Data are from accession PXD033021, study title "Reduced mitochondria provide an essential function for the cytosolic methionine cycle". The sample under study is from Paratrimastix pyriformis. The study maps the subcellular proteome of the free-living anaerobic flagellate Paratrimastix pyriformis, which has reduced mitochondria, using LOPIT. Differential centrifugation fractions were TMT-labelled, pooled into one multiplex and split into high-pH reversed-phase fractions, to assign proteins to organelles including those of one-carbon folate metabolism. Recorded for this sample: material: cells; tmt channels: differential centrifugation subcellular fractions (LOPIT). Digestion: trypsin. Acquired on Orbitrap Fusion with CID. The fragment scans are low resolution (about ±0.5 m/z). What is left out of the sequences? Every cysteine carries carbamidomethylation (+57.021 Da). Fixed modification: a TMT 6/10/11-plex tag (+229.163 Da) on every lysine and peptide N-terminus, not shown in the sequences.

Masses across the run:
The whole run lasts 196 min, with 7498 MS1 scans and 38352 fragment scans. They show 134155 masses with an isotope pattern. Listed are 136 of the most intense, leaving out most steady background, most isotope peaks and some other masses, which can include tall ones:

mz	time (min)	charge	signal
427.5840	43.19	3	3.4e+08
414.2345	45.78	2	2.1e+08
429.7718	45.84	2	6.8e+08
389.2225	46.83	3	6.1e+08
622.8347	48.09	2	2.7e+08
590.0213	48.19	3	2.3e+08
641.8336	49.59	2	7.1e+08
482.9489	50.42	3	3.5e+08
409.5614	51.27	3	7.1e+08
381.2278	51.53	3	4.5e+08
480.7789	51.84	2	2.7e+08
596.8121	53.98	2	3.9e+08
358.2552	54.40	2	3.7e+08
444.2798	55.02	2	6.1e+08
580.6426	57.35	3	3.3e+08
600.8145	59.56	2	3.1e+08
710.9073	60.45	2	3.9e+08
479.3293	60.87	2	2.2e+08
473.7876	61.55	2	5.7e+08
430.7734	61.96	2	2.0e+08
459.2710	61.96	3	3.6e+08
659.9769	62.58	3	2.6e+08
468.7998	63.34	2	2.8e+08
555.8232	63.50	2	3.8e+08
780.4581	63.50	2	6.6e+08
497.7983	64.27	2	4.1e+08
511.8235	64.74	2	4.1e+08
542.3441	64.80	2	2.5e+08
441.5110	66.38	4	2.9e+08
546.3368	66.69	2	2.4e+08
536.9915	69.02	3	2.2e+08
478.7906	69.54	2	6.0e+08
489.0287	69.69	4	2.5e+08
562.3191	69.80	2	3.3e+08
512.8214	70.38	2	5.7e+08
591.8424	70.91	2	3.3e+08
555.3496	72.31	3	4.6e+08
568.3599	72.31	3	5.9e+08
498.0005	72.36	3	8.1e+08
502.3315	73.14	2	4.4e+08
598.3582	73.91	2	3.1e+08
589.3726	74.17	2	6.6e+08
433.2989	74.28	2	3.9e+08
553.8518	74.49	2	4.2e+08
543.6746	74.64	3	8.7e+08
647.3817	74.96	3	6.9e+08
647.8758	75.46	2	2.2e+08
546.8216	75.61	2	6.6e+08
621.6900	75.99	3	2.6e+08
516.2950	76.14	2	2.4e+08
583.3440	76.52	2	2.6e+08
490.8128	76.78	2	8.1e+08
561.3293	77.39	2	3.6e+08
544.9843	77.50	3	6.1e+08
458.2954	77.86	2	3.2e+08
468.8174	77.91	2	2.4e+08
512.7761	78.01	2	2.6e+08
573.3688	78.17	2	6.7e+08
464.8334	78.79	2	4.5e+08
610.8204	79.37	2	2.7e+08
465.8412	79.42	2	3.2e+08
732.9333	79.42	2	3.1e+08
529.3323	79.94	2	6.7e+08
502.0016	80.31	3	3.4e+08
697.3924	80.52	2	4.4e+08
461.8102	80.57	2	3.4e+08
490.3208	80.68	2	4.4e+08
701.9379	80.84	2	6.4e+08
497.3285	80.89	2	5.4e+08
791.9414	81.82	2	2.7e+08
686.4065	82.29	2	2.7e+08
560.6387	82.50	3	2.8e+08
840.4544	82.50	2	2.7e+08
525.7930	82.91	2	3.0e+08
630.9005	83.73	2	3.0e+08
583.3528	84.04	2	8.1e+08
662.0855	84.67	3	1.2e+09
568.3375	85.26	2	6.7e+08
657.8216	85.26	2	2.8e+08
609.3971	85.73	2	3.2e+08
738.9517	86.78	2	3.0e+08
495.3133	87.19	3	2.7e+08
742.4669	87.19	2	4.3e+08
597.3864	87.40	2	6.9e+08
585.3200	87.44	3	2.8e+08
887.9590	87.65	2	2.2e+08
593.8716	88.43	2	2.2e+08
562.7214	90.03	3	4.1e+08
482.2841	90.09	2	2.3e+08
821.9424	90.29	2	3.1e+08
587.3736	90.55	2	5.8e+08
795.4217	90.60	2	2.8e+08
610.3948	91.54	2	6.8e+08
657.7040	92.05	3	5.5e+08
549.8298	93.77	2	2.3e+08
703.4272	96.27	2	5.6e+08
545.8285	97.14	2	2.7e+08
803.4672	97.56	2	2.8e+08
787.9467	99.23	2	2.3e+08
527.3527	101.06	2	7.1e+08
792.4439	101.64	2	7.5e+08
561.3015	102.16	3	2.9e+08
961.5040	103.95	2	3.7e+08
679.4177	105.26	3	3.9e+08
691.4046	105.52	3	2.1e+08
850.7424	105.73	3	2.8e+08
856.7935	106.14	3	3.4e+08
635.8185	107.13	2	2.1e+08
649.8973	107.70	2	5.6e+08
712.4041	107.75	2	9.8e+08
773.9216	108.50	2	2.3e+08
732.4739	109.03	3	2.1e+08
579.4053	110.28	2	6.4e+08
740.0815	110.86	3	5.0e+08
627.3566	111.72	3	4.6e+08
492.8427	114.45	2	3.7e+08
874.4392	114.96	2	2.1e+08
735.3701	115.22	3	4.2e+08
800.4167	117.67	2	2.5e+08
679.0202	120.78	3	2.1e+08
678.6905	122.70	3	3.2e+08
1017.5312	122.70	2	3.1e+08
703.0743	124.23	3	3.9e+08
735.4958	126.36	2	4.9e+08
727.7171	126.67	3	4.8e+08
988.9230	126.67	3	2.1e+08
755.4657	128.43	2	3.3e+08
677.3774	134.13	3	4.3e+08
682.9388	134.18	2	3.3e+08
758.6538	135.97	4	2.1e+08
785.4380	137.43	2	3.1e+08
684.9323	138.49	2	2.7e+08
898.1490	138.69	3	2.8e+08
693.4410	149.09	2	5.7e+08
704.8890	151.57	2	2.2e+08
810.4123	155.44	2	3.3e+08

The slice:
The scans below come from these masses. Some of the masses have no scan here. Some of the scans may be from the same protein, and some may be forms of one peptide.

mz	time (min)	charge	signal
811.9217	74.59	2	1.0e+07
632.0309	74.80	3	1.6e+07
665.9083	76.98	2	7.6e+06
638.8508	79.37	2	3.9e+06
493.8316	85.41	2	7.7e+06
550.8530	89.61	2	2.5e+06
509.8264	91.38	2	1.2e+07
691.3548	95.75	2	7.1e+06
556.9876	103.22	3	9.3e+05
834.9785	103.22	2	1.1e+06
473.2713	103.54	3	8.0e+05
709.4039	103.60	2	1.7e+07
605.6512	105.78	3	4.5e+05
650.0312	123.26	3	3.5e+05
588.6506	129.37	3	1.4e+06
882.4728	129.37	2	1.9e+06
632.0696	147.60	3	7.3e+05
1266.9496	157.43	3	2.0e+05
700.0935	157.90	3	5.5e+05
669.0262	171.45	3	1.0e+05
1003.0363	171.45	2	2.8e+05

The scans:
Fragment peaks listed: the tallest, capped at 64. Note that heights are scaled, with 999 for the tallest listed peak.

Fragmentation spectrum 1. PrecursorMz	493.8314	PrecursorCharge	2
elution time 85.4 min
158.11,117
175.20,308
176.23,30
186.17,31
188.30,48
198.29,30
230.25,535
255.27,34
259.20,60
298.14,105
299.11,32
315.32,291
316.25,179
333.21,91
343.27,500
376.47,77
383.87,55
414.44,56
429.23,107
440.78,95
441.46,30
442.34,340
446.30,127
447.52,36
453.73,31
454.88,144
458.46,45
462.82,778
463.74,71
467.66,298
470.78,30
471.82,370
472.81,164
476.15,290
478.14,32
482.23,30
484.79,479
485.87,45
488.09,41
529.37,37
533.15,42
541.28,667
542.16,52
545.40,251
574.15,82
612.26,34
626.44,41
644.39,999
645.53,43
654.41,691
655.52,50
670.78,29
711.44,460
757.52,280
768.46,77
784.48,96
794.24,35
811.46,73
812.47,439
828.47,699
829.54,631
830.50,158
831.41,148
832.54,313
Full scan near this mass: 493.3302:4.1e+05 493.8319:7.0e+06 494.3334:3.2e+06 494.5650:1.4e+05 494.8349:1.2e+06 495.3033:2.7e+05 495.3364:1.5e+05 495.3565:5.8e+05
Identified fragments: 158.11 [y1-NH3] | 175.20 [y1] | 259.20 [y2-NH3] | 315.32 [a1] | 333.21 [y3] | 343.27 [b1] | 414.44 [a2] | 429.23 [y4-NH3] | 442.34 [b2] | 446.30 [y4] | 484.79 [precursor-H2O++] | 541.28 [b3] | 542.16 [b3 13C] | 545.40 [y5] | 644.39 [y6] | 645.53 [y6 13C] | 654.41 [b4] | 655.52 [b4 13C] | 711.44 [b5] | 812.47 [b6]
Best match: IVVLGTR
Match confidence: 0.99
Close rivals: -
Source protein: Ras-related protein Rab-32 (PAPYR_10759, A0ABQ8U575)

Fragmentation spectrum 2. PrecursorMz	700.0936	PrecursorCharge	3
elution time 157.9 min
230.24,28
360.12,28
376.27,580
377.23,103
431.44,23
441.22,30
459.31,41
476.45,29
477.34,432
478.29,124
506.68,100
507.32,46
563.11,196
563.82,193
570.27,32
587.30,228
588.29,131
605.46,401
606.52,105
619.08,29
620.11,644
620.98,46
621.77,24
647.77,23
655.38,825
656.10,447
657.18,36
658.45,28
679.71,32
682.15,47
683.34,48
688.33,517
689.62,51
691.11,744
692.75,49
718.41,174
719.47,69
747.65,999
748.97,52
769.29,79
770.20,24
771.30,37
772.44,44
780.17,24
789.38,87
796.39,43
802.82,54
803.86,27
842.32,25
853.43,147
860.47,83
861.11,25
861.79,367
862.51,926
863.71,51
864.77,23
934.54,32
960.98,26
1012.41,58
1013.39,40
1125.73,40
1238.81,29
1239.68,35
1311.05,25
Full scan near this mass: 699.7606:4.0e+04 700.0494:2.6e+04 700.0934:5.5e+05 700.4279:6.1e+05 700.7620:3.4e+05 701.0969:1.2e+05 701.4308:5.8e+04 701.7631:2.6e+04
Identified fragments: 376.27 [y1] | 377.23 [y1 13C] | 459.31 [y2-H2O] | 477.34 [y2] | 478.29 [y2 13C] | 506.68 [b7++] | 563.11 [b8++] | 587.30 [y3-H2O] | 605.46 [y3] | 606.52 [y3 13C] | 620.11 [b9++] | 655.38 [b10++] | 691.11 [b11++] | 718.41 [y4] | 719.47 [y4 13C] | 747.65 [b12++] | 769.29 [b5] | 770.20 [b5 13C] | 772.44 [y5-NH3] | 789.38 [y5] | 853.43 [b14-H2O++ or b14-NH3++] | 860.47 [y6] | 861.79 [b14++] | 1012.41 [b7] | 1013.39 [b7 13C] | 1125.73 [b8] | 1238.81 [b9]
Best match: VQAQLQDLIAAIQTK
Match confidence: 0.99
Close rivals: -
Source protein: Leucine-rich repeat-containing protein 16 (PAPYR_6690, A0ABQ8UJY2)

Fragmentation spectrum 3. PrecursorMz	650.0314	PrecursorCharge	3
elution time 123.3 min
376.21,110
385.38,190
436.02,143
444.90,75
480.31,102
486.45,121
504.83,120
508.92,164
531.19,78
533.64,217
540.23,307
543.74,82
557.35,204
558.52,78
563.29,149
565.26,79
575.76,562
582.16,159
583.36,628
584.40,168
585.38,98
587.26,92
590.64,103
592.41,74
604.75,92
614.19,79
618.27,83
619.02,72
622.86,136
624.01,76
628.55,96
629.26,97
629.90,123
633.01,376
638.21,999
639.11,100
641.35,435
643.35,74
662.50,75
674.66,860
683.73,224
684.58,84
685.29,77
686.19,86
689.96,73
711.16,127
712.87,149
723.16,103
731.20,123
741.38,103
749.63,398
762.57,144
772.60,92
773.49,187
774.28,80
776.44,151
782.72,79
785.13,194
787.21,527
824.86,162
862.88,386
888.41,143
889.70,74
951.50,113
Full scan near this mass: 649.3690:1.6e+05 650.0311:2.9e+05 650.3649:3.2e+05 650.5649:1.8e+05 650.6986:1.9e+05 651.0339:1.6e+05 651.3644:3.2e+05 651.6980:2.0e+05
Identified fragments: 385.38 [y3] | 486.45 [y4 or y9-H2O++] | 508.92 [b8++] | 557.35 [b3] | 558.52 [b3 13C] | 565.26 [y5-H2O] | 583.36 [y5] | 584.40 [y5 13C] | 633.01 [b10++] | 674.66 [b11-H2O++] | 741.38 [b5] | 782.72 [b13++] | 888.41 [b6]
Best match: TLLPSFAGM(+15.99)TTPTPLR
Match confidence: 0.90
Close rivals: -
Source protein: Pre-mRNA-splicing factor cef-1 (PAPYR_7033, A0ABQ8UDV5)

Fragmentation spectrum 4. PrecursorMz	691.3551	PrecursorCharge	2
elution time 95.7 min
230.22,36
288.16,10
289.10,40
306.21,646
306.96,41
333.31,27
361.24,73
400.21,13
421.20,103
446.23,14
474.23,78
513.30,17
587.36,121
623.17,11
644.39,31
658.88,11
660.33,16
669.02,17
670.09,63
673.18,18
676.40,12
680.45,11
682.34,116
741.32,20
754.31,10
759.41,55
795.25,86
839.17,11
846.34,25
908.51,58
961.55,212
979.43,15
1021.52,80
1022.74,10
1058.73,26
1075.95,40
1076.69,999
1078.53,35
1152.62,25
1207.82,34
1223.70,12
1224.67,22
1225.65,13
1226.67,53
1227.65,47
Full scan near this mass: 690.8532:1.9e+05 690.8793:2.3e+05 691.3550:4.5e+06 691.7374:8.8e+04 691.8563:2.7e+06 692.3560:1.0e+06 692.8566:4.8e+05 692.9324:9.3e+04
Identified fragments: 289.10 [y2-NH3] | 306.21 [y2] | 333.31 [a1] | 361.24 [b1] | 421.20 [y3] | 474.23 [b2] | 587.36 [b3] | 682.34 [precursor-H2O++] | 741.32 [b5-H2O] | 759.41 [b5] | 795.25 [y7] | 846.34 [b6] | 908.51 [y8] | 961.55 [b7] | 1021.52 [y9] | 1058.73 [b8-H2O] | 1076.69 [b8] | 1207.82 [b9]
Best match: MLLTASDDMR
Match confidence: 0.99
Close rivals: -
Source protein: WD repeat protein 61 (PAPYR_2648, A0ABQ8UQR9)

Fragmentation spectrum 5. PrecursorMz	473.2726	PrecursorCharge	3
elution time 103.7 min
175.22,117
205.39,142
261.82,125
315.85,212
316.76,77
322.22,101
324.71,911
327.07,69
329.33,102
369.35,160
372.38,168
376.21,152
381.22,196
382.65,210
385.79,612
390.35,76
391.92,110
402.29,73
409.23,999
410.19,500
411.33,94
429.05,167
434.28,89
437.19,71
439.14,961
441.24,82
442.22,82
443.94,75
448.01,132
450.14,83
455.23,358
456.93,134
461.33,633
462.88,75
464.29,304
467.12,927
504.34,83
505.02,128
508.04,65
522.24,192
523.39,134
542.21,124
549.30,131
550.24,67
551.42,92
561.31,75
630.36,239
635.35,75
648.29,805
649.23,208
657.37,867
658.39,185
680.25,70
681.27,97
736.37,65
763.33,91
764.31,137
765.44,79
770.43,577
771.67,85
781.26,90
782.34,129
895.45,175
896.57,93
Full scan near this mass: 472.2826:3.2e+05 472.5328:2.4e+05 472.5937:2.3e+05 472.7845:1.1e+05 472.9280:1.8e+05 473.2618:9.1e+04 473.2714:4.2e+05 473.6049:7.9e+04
Identified fragments: 175.22 [y1] | 322.22 [y2] | 324.71 [y5++] | 329.33 [b5++] | 381.22 [y6++] | 385.79 [b6++] | 434.28 [b7++] | 439.14 [y7++] | 450.14 [y3] | 549.30 [b9++] | 630.36 [y5-H2O] | 648.29 [y5] | 649.23 [y5 13C] | 657.37 [b5] | 658.39 [b5 13C] | 770.43 [b6]
Best match: AAGIDLPTQFR
Match confidence: 0.99
Close rivals: -
Source protein: Pre-mRNA-splicing factor cef-1 (PAPYR_7033, A0ABQ8UDV5)

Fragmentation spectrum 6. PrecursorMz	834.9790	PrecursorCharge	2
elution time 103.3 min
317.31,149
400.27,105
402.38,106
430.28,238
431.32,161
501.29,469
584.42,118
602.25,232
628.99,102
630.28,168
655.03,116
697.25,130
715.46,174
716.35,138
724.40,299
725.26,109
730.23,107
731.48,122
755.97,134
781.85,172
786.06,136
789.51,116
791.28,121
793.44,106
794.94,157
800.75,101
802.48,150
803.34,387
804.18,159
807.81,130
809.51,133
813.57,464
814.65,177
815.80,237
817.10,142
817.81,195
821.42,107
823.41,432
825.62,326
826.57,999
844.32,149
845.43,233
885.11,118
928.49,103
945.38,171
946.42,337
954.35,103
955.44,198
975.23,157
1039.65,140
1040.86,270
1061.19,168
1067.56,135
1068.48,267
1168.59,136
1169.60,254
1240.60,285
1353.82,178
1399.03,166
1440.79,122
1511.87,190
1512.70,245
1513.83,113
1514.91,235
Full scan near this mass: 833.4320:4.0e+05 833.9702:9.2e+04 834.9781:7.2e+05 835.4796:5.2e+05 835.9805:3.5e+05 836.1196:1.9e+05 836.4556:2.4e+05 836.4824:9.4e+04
Identified fragments: 317.31 [b1] | 400.27 [y4] | 402.38 [a2] | 430.28 [b2] | 501.29 [b3] | 584.42 [b4-H2O] | 602.25 [b4] | 715.46 [b5] | 724.40 [y7] | 725.26 [y7 13C] | 954.35 [y9] | 1067.56 [y10] | 1168.59 [y11]
Best match: SLATLETPNLGAPR
Match confidence: 0.95
Close rivals: -
Source protein: Leucine-rich repeat-containing protein 16 (PAPYR_6690, A0ABQ8UJY2)

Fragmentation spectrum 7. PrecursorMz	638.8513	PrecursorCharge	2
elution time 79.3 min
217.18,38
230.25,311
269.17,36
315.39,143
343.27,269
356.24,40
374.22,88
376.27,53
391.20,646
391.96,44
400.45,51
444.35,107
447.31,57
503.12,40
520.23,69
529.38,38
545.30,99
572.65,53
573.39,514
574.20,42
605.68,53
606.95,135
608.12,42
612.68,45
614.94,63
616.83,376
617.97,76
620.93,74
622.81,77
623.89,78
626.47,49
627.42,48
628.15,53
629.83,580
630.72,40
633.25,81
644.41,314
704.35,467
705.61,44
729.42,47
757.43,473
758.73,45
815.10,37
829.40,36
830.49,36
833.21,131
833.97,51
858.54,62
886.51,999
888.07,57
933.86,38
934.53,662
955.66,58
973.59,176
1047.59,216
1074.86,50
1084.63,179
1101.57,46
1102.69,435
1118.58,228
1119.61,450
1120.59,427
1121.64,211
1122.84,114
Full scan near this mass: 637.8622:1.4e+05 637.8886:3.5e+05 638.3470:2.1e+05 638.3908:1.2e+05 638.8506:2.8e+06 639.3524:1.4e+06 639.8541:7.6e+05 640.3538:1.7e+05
Identified fragments: 315.39 [a1] | 343.27 [b1] | 374.22 [y3-NH3] | 391.20 [y3] | 444.35 [b2] | 520.23 [y4] | 545.30 [a3] | 573.39 [b3] | 574.20 [b3 13C] | 626.47 [b4-H2O] | 629.83 [precursor-H2O++] | 633.25 [y5] | 644.41 [b4] | 704.35 [y6] | 757.43 [b5] | 858.54 [a6] | 886.51 [b6] | 934.53 [y8] | 955.66 [b7-H2O] | 973.59 [b7] | 1084.63 [b8-H2O] | 1102.69 [b8]
Best match: LTEALESER
Match confidence: 0.99
Close rivals: -
Source protein: IQ calmodulin-binding motif protein (PAPYR_1826, A0ABQ8URD3)

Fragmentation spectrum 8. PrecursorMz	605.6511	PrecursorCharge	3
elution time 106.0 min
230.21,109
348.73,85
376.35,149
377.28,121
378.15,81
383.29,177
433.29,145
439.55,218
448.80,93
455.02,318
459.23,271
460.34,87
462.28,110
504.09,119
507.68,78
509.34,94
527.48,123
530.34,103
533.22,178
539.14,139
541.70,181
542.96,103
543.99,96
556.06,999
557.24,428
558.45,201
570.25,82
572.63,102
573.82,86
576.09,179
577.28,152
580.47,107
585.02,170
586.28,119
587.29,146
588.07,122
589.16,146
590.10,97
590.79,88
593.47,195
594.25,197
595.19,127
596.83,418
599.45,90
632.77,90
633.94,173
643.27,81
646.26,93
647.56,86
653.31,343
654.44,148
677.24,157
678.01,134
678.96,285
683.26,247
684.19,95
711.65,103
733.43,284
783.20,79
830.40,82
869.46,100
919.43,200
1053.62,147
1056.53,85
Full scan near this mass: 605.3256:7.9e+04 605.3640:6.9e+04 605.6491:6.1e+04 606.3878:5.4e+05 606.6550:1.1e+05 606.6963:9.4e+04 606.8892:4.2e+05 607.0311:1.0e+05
Identified fragments: 348.73 [b4++] | 448.80 [b6++] | 462.28 [y3] | 507.68 [y8-H2O++] | 533.22 [y4] | 541.70 [b7++] | 646.26 [y5] | 677.24 [b10++] | 733.43 [y6] | 783.20 [b5] | 919.43 [y7]
Best match: AHEESIWSIAWTR
Match confidence: 0.99
Close rivals: -
Source protein: WD repeat protein 61 (PAPYR_2648, A0ABQ8UQR9)

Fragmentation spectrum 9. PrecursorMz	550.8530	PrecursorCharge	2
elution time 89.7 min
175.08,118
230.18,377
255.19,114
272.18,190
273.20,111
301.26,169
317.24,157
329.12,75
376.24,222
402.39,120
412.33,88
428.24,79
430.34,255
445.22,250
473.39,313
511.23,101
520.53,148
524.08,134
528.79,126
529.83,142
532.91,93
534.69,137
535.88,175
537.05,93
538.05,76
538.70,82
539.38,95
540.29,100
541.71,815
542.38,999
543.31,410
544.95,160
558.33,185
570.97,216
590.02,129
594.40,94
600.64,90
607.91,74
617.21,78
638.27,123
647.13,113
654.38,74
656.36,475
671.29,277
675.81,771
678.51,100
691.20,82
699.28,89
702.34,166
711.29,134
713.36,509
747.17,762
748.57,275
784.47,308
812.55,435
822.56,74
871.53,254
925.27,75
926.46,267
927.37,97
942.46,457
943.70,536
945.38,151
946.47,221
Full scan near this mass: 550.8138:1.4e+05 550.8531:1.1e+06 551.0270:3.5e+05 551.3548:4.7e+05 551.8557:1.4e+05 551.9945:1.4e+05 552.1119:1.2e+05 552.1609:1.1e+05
Identified fragments: 175.08 [y1] | 317.24 [b1] | 412.33 [b2-H2O] | 428.24 [y4-NH3] | 430.34 [b2] | 445.22 [y4] | 541.71 [precursor-H2O++] | 558.33 [y5] | 654.38 [y6-NH3] | 656.36 [b4] | 671.29 [y6] | 713.36 [b5] | 784.47 [y7] | 812.55 [b6] | 926.46 [b7] | 927.37 [b7 13C]
Best match: SLLLGVNR
Match confidence: 0.99
Close rivals: -
Source protein: Uncharacterized protein (PAPYR_2420, A0ABQ8UQC5)

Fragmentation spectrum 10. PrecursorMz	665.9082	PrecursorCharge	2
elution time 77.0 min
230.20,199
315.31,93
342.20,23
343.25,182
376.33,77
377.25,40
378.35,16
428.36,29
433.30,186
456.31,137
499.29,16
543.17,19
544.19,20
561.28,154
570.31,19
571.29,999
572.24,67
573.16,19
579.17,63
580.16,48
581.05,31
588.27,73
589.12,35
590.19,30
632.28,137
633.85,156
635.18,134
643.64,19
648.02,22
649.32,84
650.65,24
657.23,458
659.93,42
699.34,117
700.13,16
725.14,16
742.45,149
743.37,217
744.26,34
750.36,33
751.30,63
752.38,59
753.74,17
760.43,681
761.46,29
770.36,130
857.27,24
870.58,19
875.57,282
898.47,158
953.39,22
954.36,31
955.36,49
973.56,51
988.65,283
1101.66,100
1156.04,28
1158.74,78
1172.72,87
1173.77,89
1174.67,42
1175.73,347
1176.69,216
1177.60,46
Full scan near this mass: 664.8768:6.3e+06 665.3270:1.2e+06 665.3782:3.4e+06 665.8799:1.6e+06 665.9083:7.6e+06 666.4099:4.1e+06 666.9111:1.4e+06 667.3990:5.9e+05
Identified fragments: 315.31 [a1] | 343.25 [b1] | 376.33 [y1] | 428.36 [a2] | 433.30 [y2] | 456.31 [b2] | 561.28 [y3] | 571.29 [b3] | 572.24 [b3 13C] | 632.28 [y4] | 657.23 [precursor-H2O++] | 699.34 [b4] | 742.45 [a5 or y5-H2O] | 743.37 [y5-NH3] | 744.26 [y5-NH3 13C] | 760.43 [y5] | 761.46 [y5 13C] | 770.36 [b5] | 875.57 [y6] | 898.47 [b6] | 988.65 [y7]
Best match: LLDQAQGK
Match confidence: 0.99
Close rivals: -
Source protein: Pre-mRNA-splicing factor cef-1 (PAPYR_7033, A0ABQ8UDV5)

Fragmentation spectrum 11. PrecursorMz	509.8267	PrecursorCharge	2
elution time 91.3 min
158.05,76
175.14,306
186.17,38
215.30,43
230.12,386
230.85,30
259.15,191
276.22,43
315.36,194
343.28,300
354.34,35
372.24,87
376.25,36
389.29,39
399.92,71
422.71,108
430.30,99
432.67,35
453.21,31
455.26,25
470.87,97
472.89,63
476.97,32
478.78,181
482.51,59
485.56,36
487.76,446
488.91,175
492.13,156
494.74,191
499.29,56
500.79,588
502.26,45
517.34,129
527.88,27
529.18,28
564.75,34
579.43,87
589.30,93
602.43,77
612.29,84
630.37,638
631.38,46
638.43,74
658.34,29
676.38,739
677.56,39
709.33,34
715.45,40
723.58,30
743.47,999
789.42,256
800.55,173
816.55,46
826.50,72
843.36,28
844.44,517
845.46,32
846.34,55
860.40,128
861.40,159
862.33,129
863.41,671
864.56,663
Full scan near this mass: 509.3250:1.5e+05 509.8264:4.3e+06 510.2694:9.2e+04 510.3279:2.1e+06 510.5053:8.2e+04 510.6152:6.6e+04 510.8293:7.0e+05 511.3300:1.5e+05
Identified fragments: 158.05 [y1-NH3] | 175.14 [y1] | 259.15 [y2-NH3] | 276.22 [y2] | 315.36 [a1] | 343.28 [b1] | 372.24 [y3-NH3] | 389.29 [y3] | 430.30 [b2] | 499.29 [b3-H2O] | 500.79 [precursor-H2O++] | 502.26 [y4] | 517.34 [b3] | 589.30 [y5] | 602.43 [a4] | 630.37 [b4] | 631.38 [b4 13C] | 658.34 [y6-H2O] | 676.38 [y6] | 677.56 [y6 13C] | 715.45 [a5] | 743.47 [b5] | 816.55 [a6] | 826.50 [b6-H2O] | 844.44 [b6] | 845.46 [b6 13C]
Best match: ISSLLTR
Match confidence: 0.99
Close rivals: -
Source protein: Pre-mRNA-splicing factor cef-1 (PAPYR_7033, A0ABQ8UDV5)

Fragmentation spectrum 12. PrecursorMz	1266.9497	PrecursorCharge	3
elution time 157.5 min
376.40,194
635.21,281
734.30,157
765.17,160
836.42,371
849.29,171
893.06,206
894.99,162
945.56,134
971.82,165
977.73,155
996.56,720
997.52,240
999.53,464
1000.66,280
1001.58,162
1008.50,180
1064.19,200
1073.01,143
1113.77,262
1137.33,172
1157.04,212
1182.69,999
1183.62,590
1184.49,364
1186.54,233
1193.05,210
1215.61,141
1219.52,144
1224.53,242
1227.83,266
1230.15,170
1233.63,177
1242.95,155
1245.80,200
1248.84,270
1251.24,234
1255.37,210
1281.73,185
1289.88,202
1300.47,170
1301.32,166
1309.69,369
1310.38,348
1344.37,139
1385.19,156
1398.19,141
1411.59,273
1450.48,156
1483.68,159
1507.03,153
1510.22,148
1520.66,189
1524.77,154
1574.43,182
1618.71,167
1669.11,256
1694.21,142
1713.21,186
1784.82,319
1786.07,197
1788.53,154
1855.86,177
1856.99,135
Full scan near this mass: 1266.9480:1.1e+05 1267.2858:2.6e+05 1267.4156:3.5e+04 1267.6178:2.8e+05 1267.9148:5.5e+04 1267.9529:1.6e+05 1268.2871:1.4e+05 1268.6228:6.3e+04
Identified fragments: 376.40 [y1] | 836.42 [b6] | 996.56 [y7] | 997.52 [y7 13C] | 999.53 [b7] | 1000.66 [b7 13C] | 1182.69 [y9] | 1183.62 [y9 13C] | 1186.54 [y21++ or b21-H2O++] | 1224.53 [b22++] | 1281.73 [y10] | 1411.59 [b12-NH3] | 1524.77 [y13] | 1618.71 [b30++] | 1669.11 [b31++] | 1784.82 [b15] | 1855.86 [b16] | 1856.99 [b16 13C]
Best match: FTTSVAYNNGSGDQIACGAMDGAVSVFDVATSK
Match confidence: 0.99
Close rivals: -
Source protein: WD repeat protein 61 (PAPYR_2648, A0ABQ8UQR9)

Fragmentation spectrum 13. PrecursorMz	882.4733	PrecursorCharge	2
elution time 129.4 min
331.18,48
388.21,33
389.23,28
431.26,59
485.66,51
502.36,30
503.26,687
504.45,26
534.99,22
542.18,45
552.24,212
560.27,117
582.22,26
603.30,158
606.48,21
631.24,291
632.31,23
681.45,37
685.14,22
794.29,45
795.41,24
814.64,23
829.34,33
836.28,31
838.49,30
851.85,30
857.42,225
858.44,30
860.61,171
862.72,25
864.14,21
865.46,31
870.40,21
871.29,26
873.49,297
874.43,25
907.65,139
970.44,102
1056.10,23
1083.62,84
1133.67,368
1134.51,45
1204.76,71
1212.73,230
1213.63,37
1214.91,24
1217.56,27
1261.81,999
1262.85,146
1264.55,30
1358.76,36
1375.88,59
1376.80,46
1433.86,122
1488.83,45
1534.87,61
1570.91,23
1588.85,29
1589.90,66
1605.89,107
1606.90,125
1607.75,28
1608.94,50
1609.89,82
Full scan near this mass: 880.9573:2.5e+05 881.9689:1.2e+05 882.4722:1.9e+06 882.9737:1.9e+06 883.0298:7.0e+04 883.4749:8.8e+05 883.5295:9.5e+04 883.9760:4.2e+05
Identified fragments: 331.18 [b1] | 388.21 [b2] | 503.26 [b3] | 504.45 [b3 13C] | 542.18 [b4-H2O] | 552.24 [y4] | 560.27 [b4] | 603.30 [a5 or y10++] | 631.24 [b5] | 632.31 [b5 13C] | 681.45 [y5] | 794.29 [y6] | 795.41 [y6 13C] | 857.42 [b7] | 858.44 [b7 13C] | 873.49 [precursor-H2O++] | 907.65 [y7] | 970.44 [b8] | 1083.62 [b9] | 1133.67 [y9] | 1134.51 [y9 13C] | 1204.76 [y10] | 1212.73 [b10] | 1213.63 [b10 13C] | 1261.81 [y11] | 1262.85 [y11 13C] | 1375.88 [b11] | 1433.86 [y13] | 1488.83 [b12] | 1589.90 [b13]
Best match: TGDGAPELLEYITR
Match confidence: 0.99
Close rivals: -
Source protein: Uncharacterized protein (PAPYR_2420, A0ABQ8UQC5)

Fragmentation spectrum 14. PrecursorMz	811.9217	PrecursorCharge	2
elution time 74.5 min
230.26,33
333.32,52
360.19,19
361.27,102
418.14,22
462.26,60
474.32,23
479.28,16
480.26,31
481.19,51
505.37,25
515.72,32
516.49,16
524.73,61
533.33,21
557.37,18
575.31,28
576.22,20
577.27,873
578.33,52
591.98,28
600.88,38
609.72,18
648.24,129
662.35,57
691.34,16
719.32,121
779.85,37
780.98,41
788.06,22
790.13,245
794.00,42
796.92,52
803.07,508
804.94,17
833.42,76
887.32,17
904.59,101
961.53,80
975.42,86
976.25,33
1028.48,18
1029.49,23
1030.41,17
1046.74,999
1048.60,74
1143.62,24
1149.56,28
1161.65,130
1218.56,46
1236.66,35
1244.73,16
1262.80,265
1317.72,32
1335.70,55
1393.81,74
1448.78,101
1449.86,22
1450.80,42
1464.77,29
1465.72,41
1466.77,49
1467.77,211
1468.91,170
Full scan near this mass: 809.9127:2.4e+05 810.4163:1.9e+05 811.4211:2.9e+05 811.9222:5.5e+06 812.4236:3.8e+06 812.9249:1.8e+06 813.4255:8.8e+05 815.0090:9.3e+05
Identified fragments: 333.32 [a1] | 361.27 [b1] | 462.26 [b2] | 474.32 [y4] | 575.31 [y5] | 577.27 [b3] | 578.33 [b3 13C] | 648.24 [b4] | 662.35 [y6] | 719.32 [b5] | 803.07 [precursor-H2O++] | 833.42 [b6] | 904.59 [y8] | 961.53 [b7] | 975.42 [y9] | 976.25 [y9 13C] | 1029.49 [y10-NH3] | 1046.74 [y10] | 1048.60 [b8] | 1143.62 [y11-H2O] | 1149.56 [b9] | 1161.65 [y11] | 1218.56 [b10-H2O] | 1236.66 [b10] | 1244.73 [y12-H2O] | 1262.80 [y12] | 1317.72 [b11-H2O] | 1335.70 [b11] | 1448.78 [b12] | 1449.86 [b12 13C]
Best match: MTDAANQSTSVLR
Match confidence: 0.99
Close rivals: -
Source protein: Pre-mRNA-splicing factor cef-1 (PAPYR_7033, A0ABQ8UDV5)

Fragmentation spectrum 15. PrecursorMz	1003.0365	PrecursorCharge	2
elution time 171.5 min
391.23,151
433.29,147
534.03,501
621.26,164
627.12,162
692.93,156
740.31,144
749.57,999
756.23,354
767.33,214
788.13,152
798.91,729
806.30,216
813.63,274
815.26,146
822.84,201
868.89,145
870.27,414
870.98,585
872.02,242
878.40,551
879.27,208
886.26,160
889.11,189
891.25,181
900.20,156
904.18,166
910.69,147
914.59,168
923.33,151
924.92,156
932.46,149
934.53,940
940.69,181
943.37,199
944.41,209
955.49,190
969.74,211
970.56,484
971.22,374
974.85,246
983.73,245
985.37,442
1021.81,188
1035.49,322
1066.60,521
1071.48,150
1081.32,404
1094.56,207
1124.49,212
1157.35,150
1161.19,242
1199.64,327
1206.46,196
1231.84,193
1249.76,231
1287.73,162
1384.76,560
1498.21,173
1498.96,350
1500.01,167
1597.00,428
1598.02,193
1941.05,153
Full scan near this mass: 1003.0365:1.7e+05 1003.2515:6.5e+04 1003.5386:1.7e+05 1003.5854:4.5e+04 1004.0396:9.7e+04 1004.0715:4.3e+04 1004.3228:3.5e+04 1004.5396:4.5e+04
Identified fragments: 391.23 [y4-H2O] | 621.26 [y6] | 749.57 [y7] | 756.23 [b4] | 806.30 [y8] | 934.53 [y9] | 970.56 [b6] | 1035.49 [y10] | 1071.48 [b7] | 1199.64 [b8] | 1249.76 [y12] | 1384.76 [b10] | 1597.00 [b12] | 1598.02 [b12 13C]
Best match: INLWDVTQGQLVGTMT
Match confidence: 0.99
Close rivals: -
Source protein: WD repeat protein 61 (PAPYR_2648, A0ABQ8UQR9)

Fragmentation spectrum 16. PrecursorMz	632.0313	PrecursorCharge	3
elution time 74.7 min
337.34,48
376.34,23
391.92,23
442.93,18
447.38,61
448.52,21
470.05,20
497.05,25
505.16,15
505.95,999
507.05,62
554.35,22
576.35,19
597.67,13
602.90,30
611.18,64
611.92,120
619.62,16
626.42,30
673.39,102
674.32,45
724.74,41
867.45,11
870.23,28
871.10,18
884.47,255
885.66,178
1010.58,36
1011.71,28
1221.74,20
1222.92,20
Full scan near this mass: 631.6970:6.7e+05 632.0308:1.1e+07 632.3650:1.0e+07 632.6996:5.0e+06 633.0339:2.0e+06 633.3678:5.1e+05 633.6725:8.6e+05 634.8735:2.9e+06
Identified fragments: 337.34 [y4++] | 376.34 [y1] | 391.92 [b5++] | 447.38 [y2] | 505.95 [b7++] | 554.35 [b8++] | 576.35 [y3] | 673.39 [y4] | 674.32 [y4 13C] | 884.47 [y6] | 885.66 [y6 13C] | 1010.58 [b7] | 1011.71 [b7 13C] | 1221.74 [b9] | 1222.92 [b9 13C]
Best match: LRPGEIDPNPEAK
Match confidence: 0.99
Close rivals: -
Source protein: Pre-mRNA-splicing factor cef-1 (PAPYR_7033, A0ABQ8UDV5)

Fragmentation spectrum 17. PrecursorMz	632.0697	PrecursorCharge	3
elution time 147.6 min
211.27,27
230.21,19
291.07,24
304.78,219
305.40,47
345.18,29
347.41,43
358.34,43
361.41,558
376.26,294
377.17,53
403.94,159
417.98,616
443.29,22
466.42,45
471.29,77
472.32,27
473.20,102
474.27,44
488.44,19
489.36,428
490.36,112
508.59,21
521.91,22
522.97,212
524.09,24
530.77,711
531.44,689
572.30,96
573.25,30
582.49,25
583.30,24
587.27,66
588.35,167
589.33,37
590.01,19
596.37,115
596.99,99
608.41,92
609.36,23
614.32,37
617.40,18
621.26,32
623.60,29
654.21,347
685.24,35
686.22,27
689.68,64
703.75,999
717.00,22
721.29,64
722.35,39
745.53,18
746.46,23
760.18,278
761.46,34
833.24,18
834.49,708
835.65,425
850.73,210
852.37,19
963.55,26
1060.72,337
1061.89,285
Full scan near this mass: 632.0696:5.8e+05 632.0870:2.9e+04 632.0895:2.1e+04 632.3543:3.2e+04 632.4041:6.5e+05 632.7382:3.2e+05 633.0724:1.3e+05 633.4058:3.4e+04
Identified fragments: 304.78 [b4++] | 358.34 [y1-H2O] | 361.41 [b5++] | 376.26 [y1] | 377.17 [y1 13C] | 417.98 [b6++] | 443.29 [a3] | 466.42 [b7++] | 471.29 [b3] | 489.36 [y2] | 490.36 [y2 13C] | 522.97 [b8++] | 530.77 [y7++] | 588.35 [y3] | 589.33 [y3 13C] | 596.37 [b9++] | 608.41 [b4] | 609.36 [b4 13C] | 654.21 [b10++] | 703.75 [b11++ or y4] | 760.18 [b12++] | 834.49 [b6] | 835.65 [b6 13C] | 850.73 [y5] | 963.55 [y6] | 1060.72 [y7] | 1061.89 [y7 13C]
Best match: LGAHLIPLFDVLK
Match confidence: 0.99
Close rivals: -
Source protein: Leucine-rich repeat-containing protein 16 (PAPYR_6690, A0ABQ8UJY2)

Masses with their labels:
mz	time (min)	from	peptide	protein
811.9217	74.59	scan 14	MTDAANQSTSVLR	Pre-mRNA-splicing factor cef-1 (A0ABQ8UDV5)
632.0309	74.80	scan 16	LRPGEIDPNPEAK	Pre-mRNA-splicing factor cef-1 (A0ABQ8UDV5)
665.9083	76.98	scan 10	LLDQAQGK	Pre-mRNA-splicing factor cef-1 (A0ABQ8UDV5)
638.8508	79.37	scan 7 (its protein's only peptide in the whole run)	LTEALESER	IQ calmodulin-binding motif protein (A0ABQ8URD3) (rests on one peptide)
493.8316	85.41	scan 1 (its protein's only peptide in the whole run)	IVVLGTR	Ras-related protein Rab-32 (A0ABQ8U575) (rests on one peptide)
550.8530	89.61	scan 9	SLLLGVNR	Uncharacterized protein (A0ABQ8UQC5)
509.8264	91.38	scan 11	ISSLLTR	Pre-mRNA-splicing factor cef-1 (A0ABQ8UDV5)
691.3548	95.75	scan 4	MLLTASDDMR	WD repeat protein 61 (A0ABQ8UQR9)
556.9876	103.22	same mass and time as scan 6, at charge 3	SLATLETPNLGAPR	Leucine-rich repeat-containing protein 16 (A0ABQ8UJY2)
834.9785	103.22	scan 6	SLATLETPNLGAPR	Leucine-rich repeat-containing protein 16 (A0ABQ8UJY2)
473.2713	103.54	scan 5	AAGIDLPTQFR	Pre-mRNA-splicing factor cef-1 (A0ABQ8UDV5)
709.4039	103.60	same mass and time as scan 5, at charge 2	AAGIDLPTQFR	Pre-mRNA-splicing factor cef-1 (A0ABQ8UDV5)
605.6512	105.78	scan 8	AHEESIWSIAWTR	WD repeat protein 61 (A0ABQ8UQR9)
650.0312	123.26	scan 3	TLLPSFAGM(+15.99)TTPTPLR	Pre-mRNA-splicing factor cef-1 (A0ABQ8UDV5)
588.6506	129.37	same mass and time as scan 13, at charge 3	TGDGAPELLEYITR	Uncharacterized protein (A0ABQ8UQC5)
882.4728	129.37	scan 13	TGDGAPELLEYITR	Uncharacterized protein (A0ABQ8UQC5)
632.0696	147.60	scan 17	LGAHLIPLFDVLK	Leucine-rich repeat-containing protein 16 (A0ABQ8UJY2)
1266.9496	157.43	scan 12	FTTSVAYNNGSGDQIACGAMDGAVSVFDVATSK	WD repeat protein 61 (A0ABQ8UQR9)
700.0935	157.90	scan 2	VQAQLQDLIAAIQTK	Leucine-rich repeat-containing protein 16 (A0ABQ8UJY2)
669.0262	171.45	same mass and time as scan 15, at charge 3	INLWDVTQGQLVGTMT	WD repeat protein 61 (A0ABQ8UQR9)
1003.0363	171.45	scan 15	INLWDVTQGQLVGTMT	WD repeat protein 61 (A0ABQ8UQR9)

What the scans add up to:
- Scans 2, 6 and 17: 3 peptides of Leucine-rich repeat-containing protein 16 (PAPYR_6690, A0ABQ8UJY2). These scans cover residues 213-226, 544-556 and 640-654 of its 839 residues.
- Scans 3, 5, 10, 11, 14 and 16: 6 peptides of Pre-mRNA-splicing factor cef-1 (PAPYR_7033, A0ABQ8UDV5). These scans cover residues 11-17, 80-87, 101-113, 171-181, 313-328 and 491-503 of its 771 residues.
- Scans 4, 8, 12 and 15: 4 peptides of WD repeat protein 61 (PAPYR_2648, A0ABQ8UQR9). These scans cover residues 17-29, 151-183 and 206-231 of its 305 residues.
- Scans 9 and 13: 2 peptides of Uncharacterized protein (PAPYR_2420, A0ABQ8UQC5). These scans cover residues 160-167 and 232-245 of its 257 residues.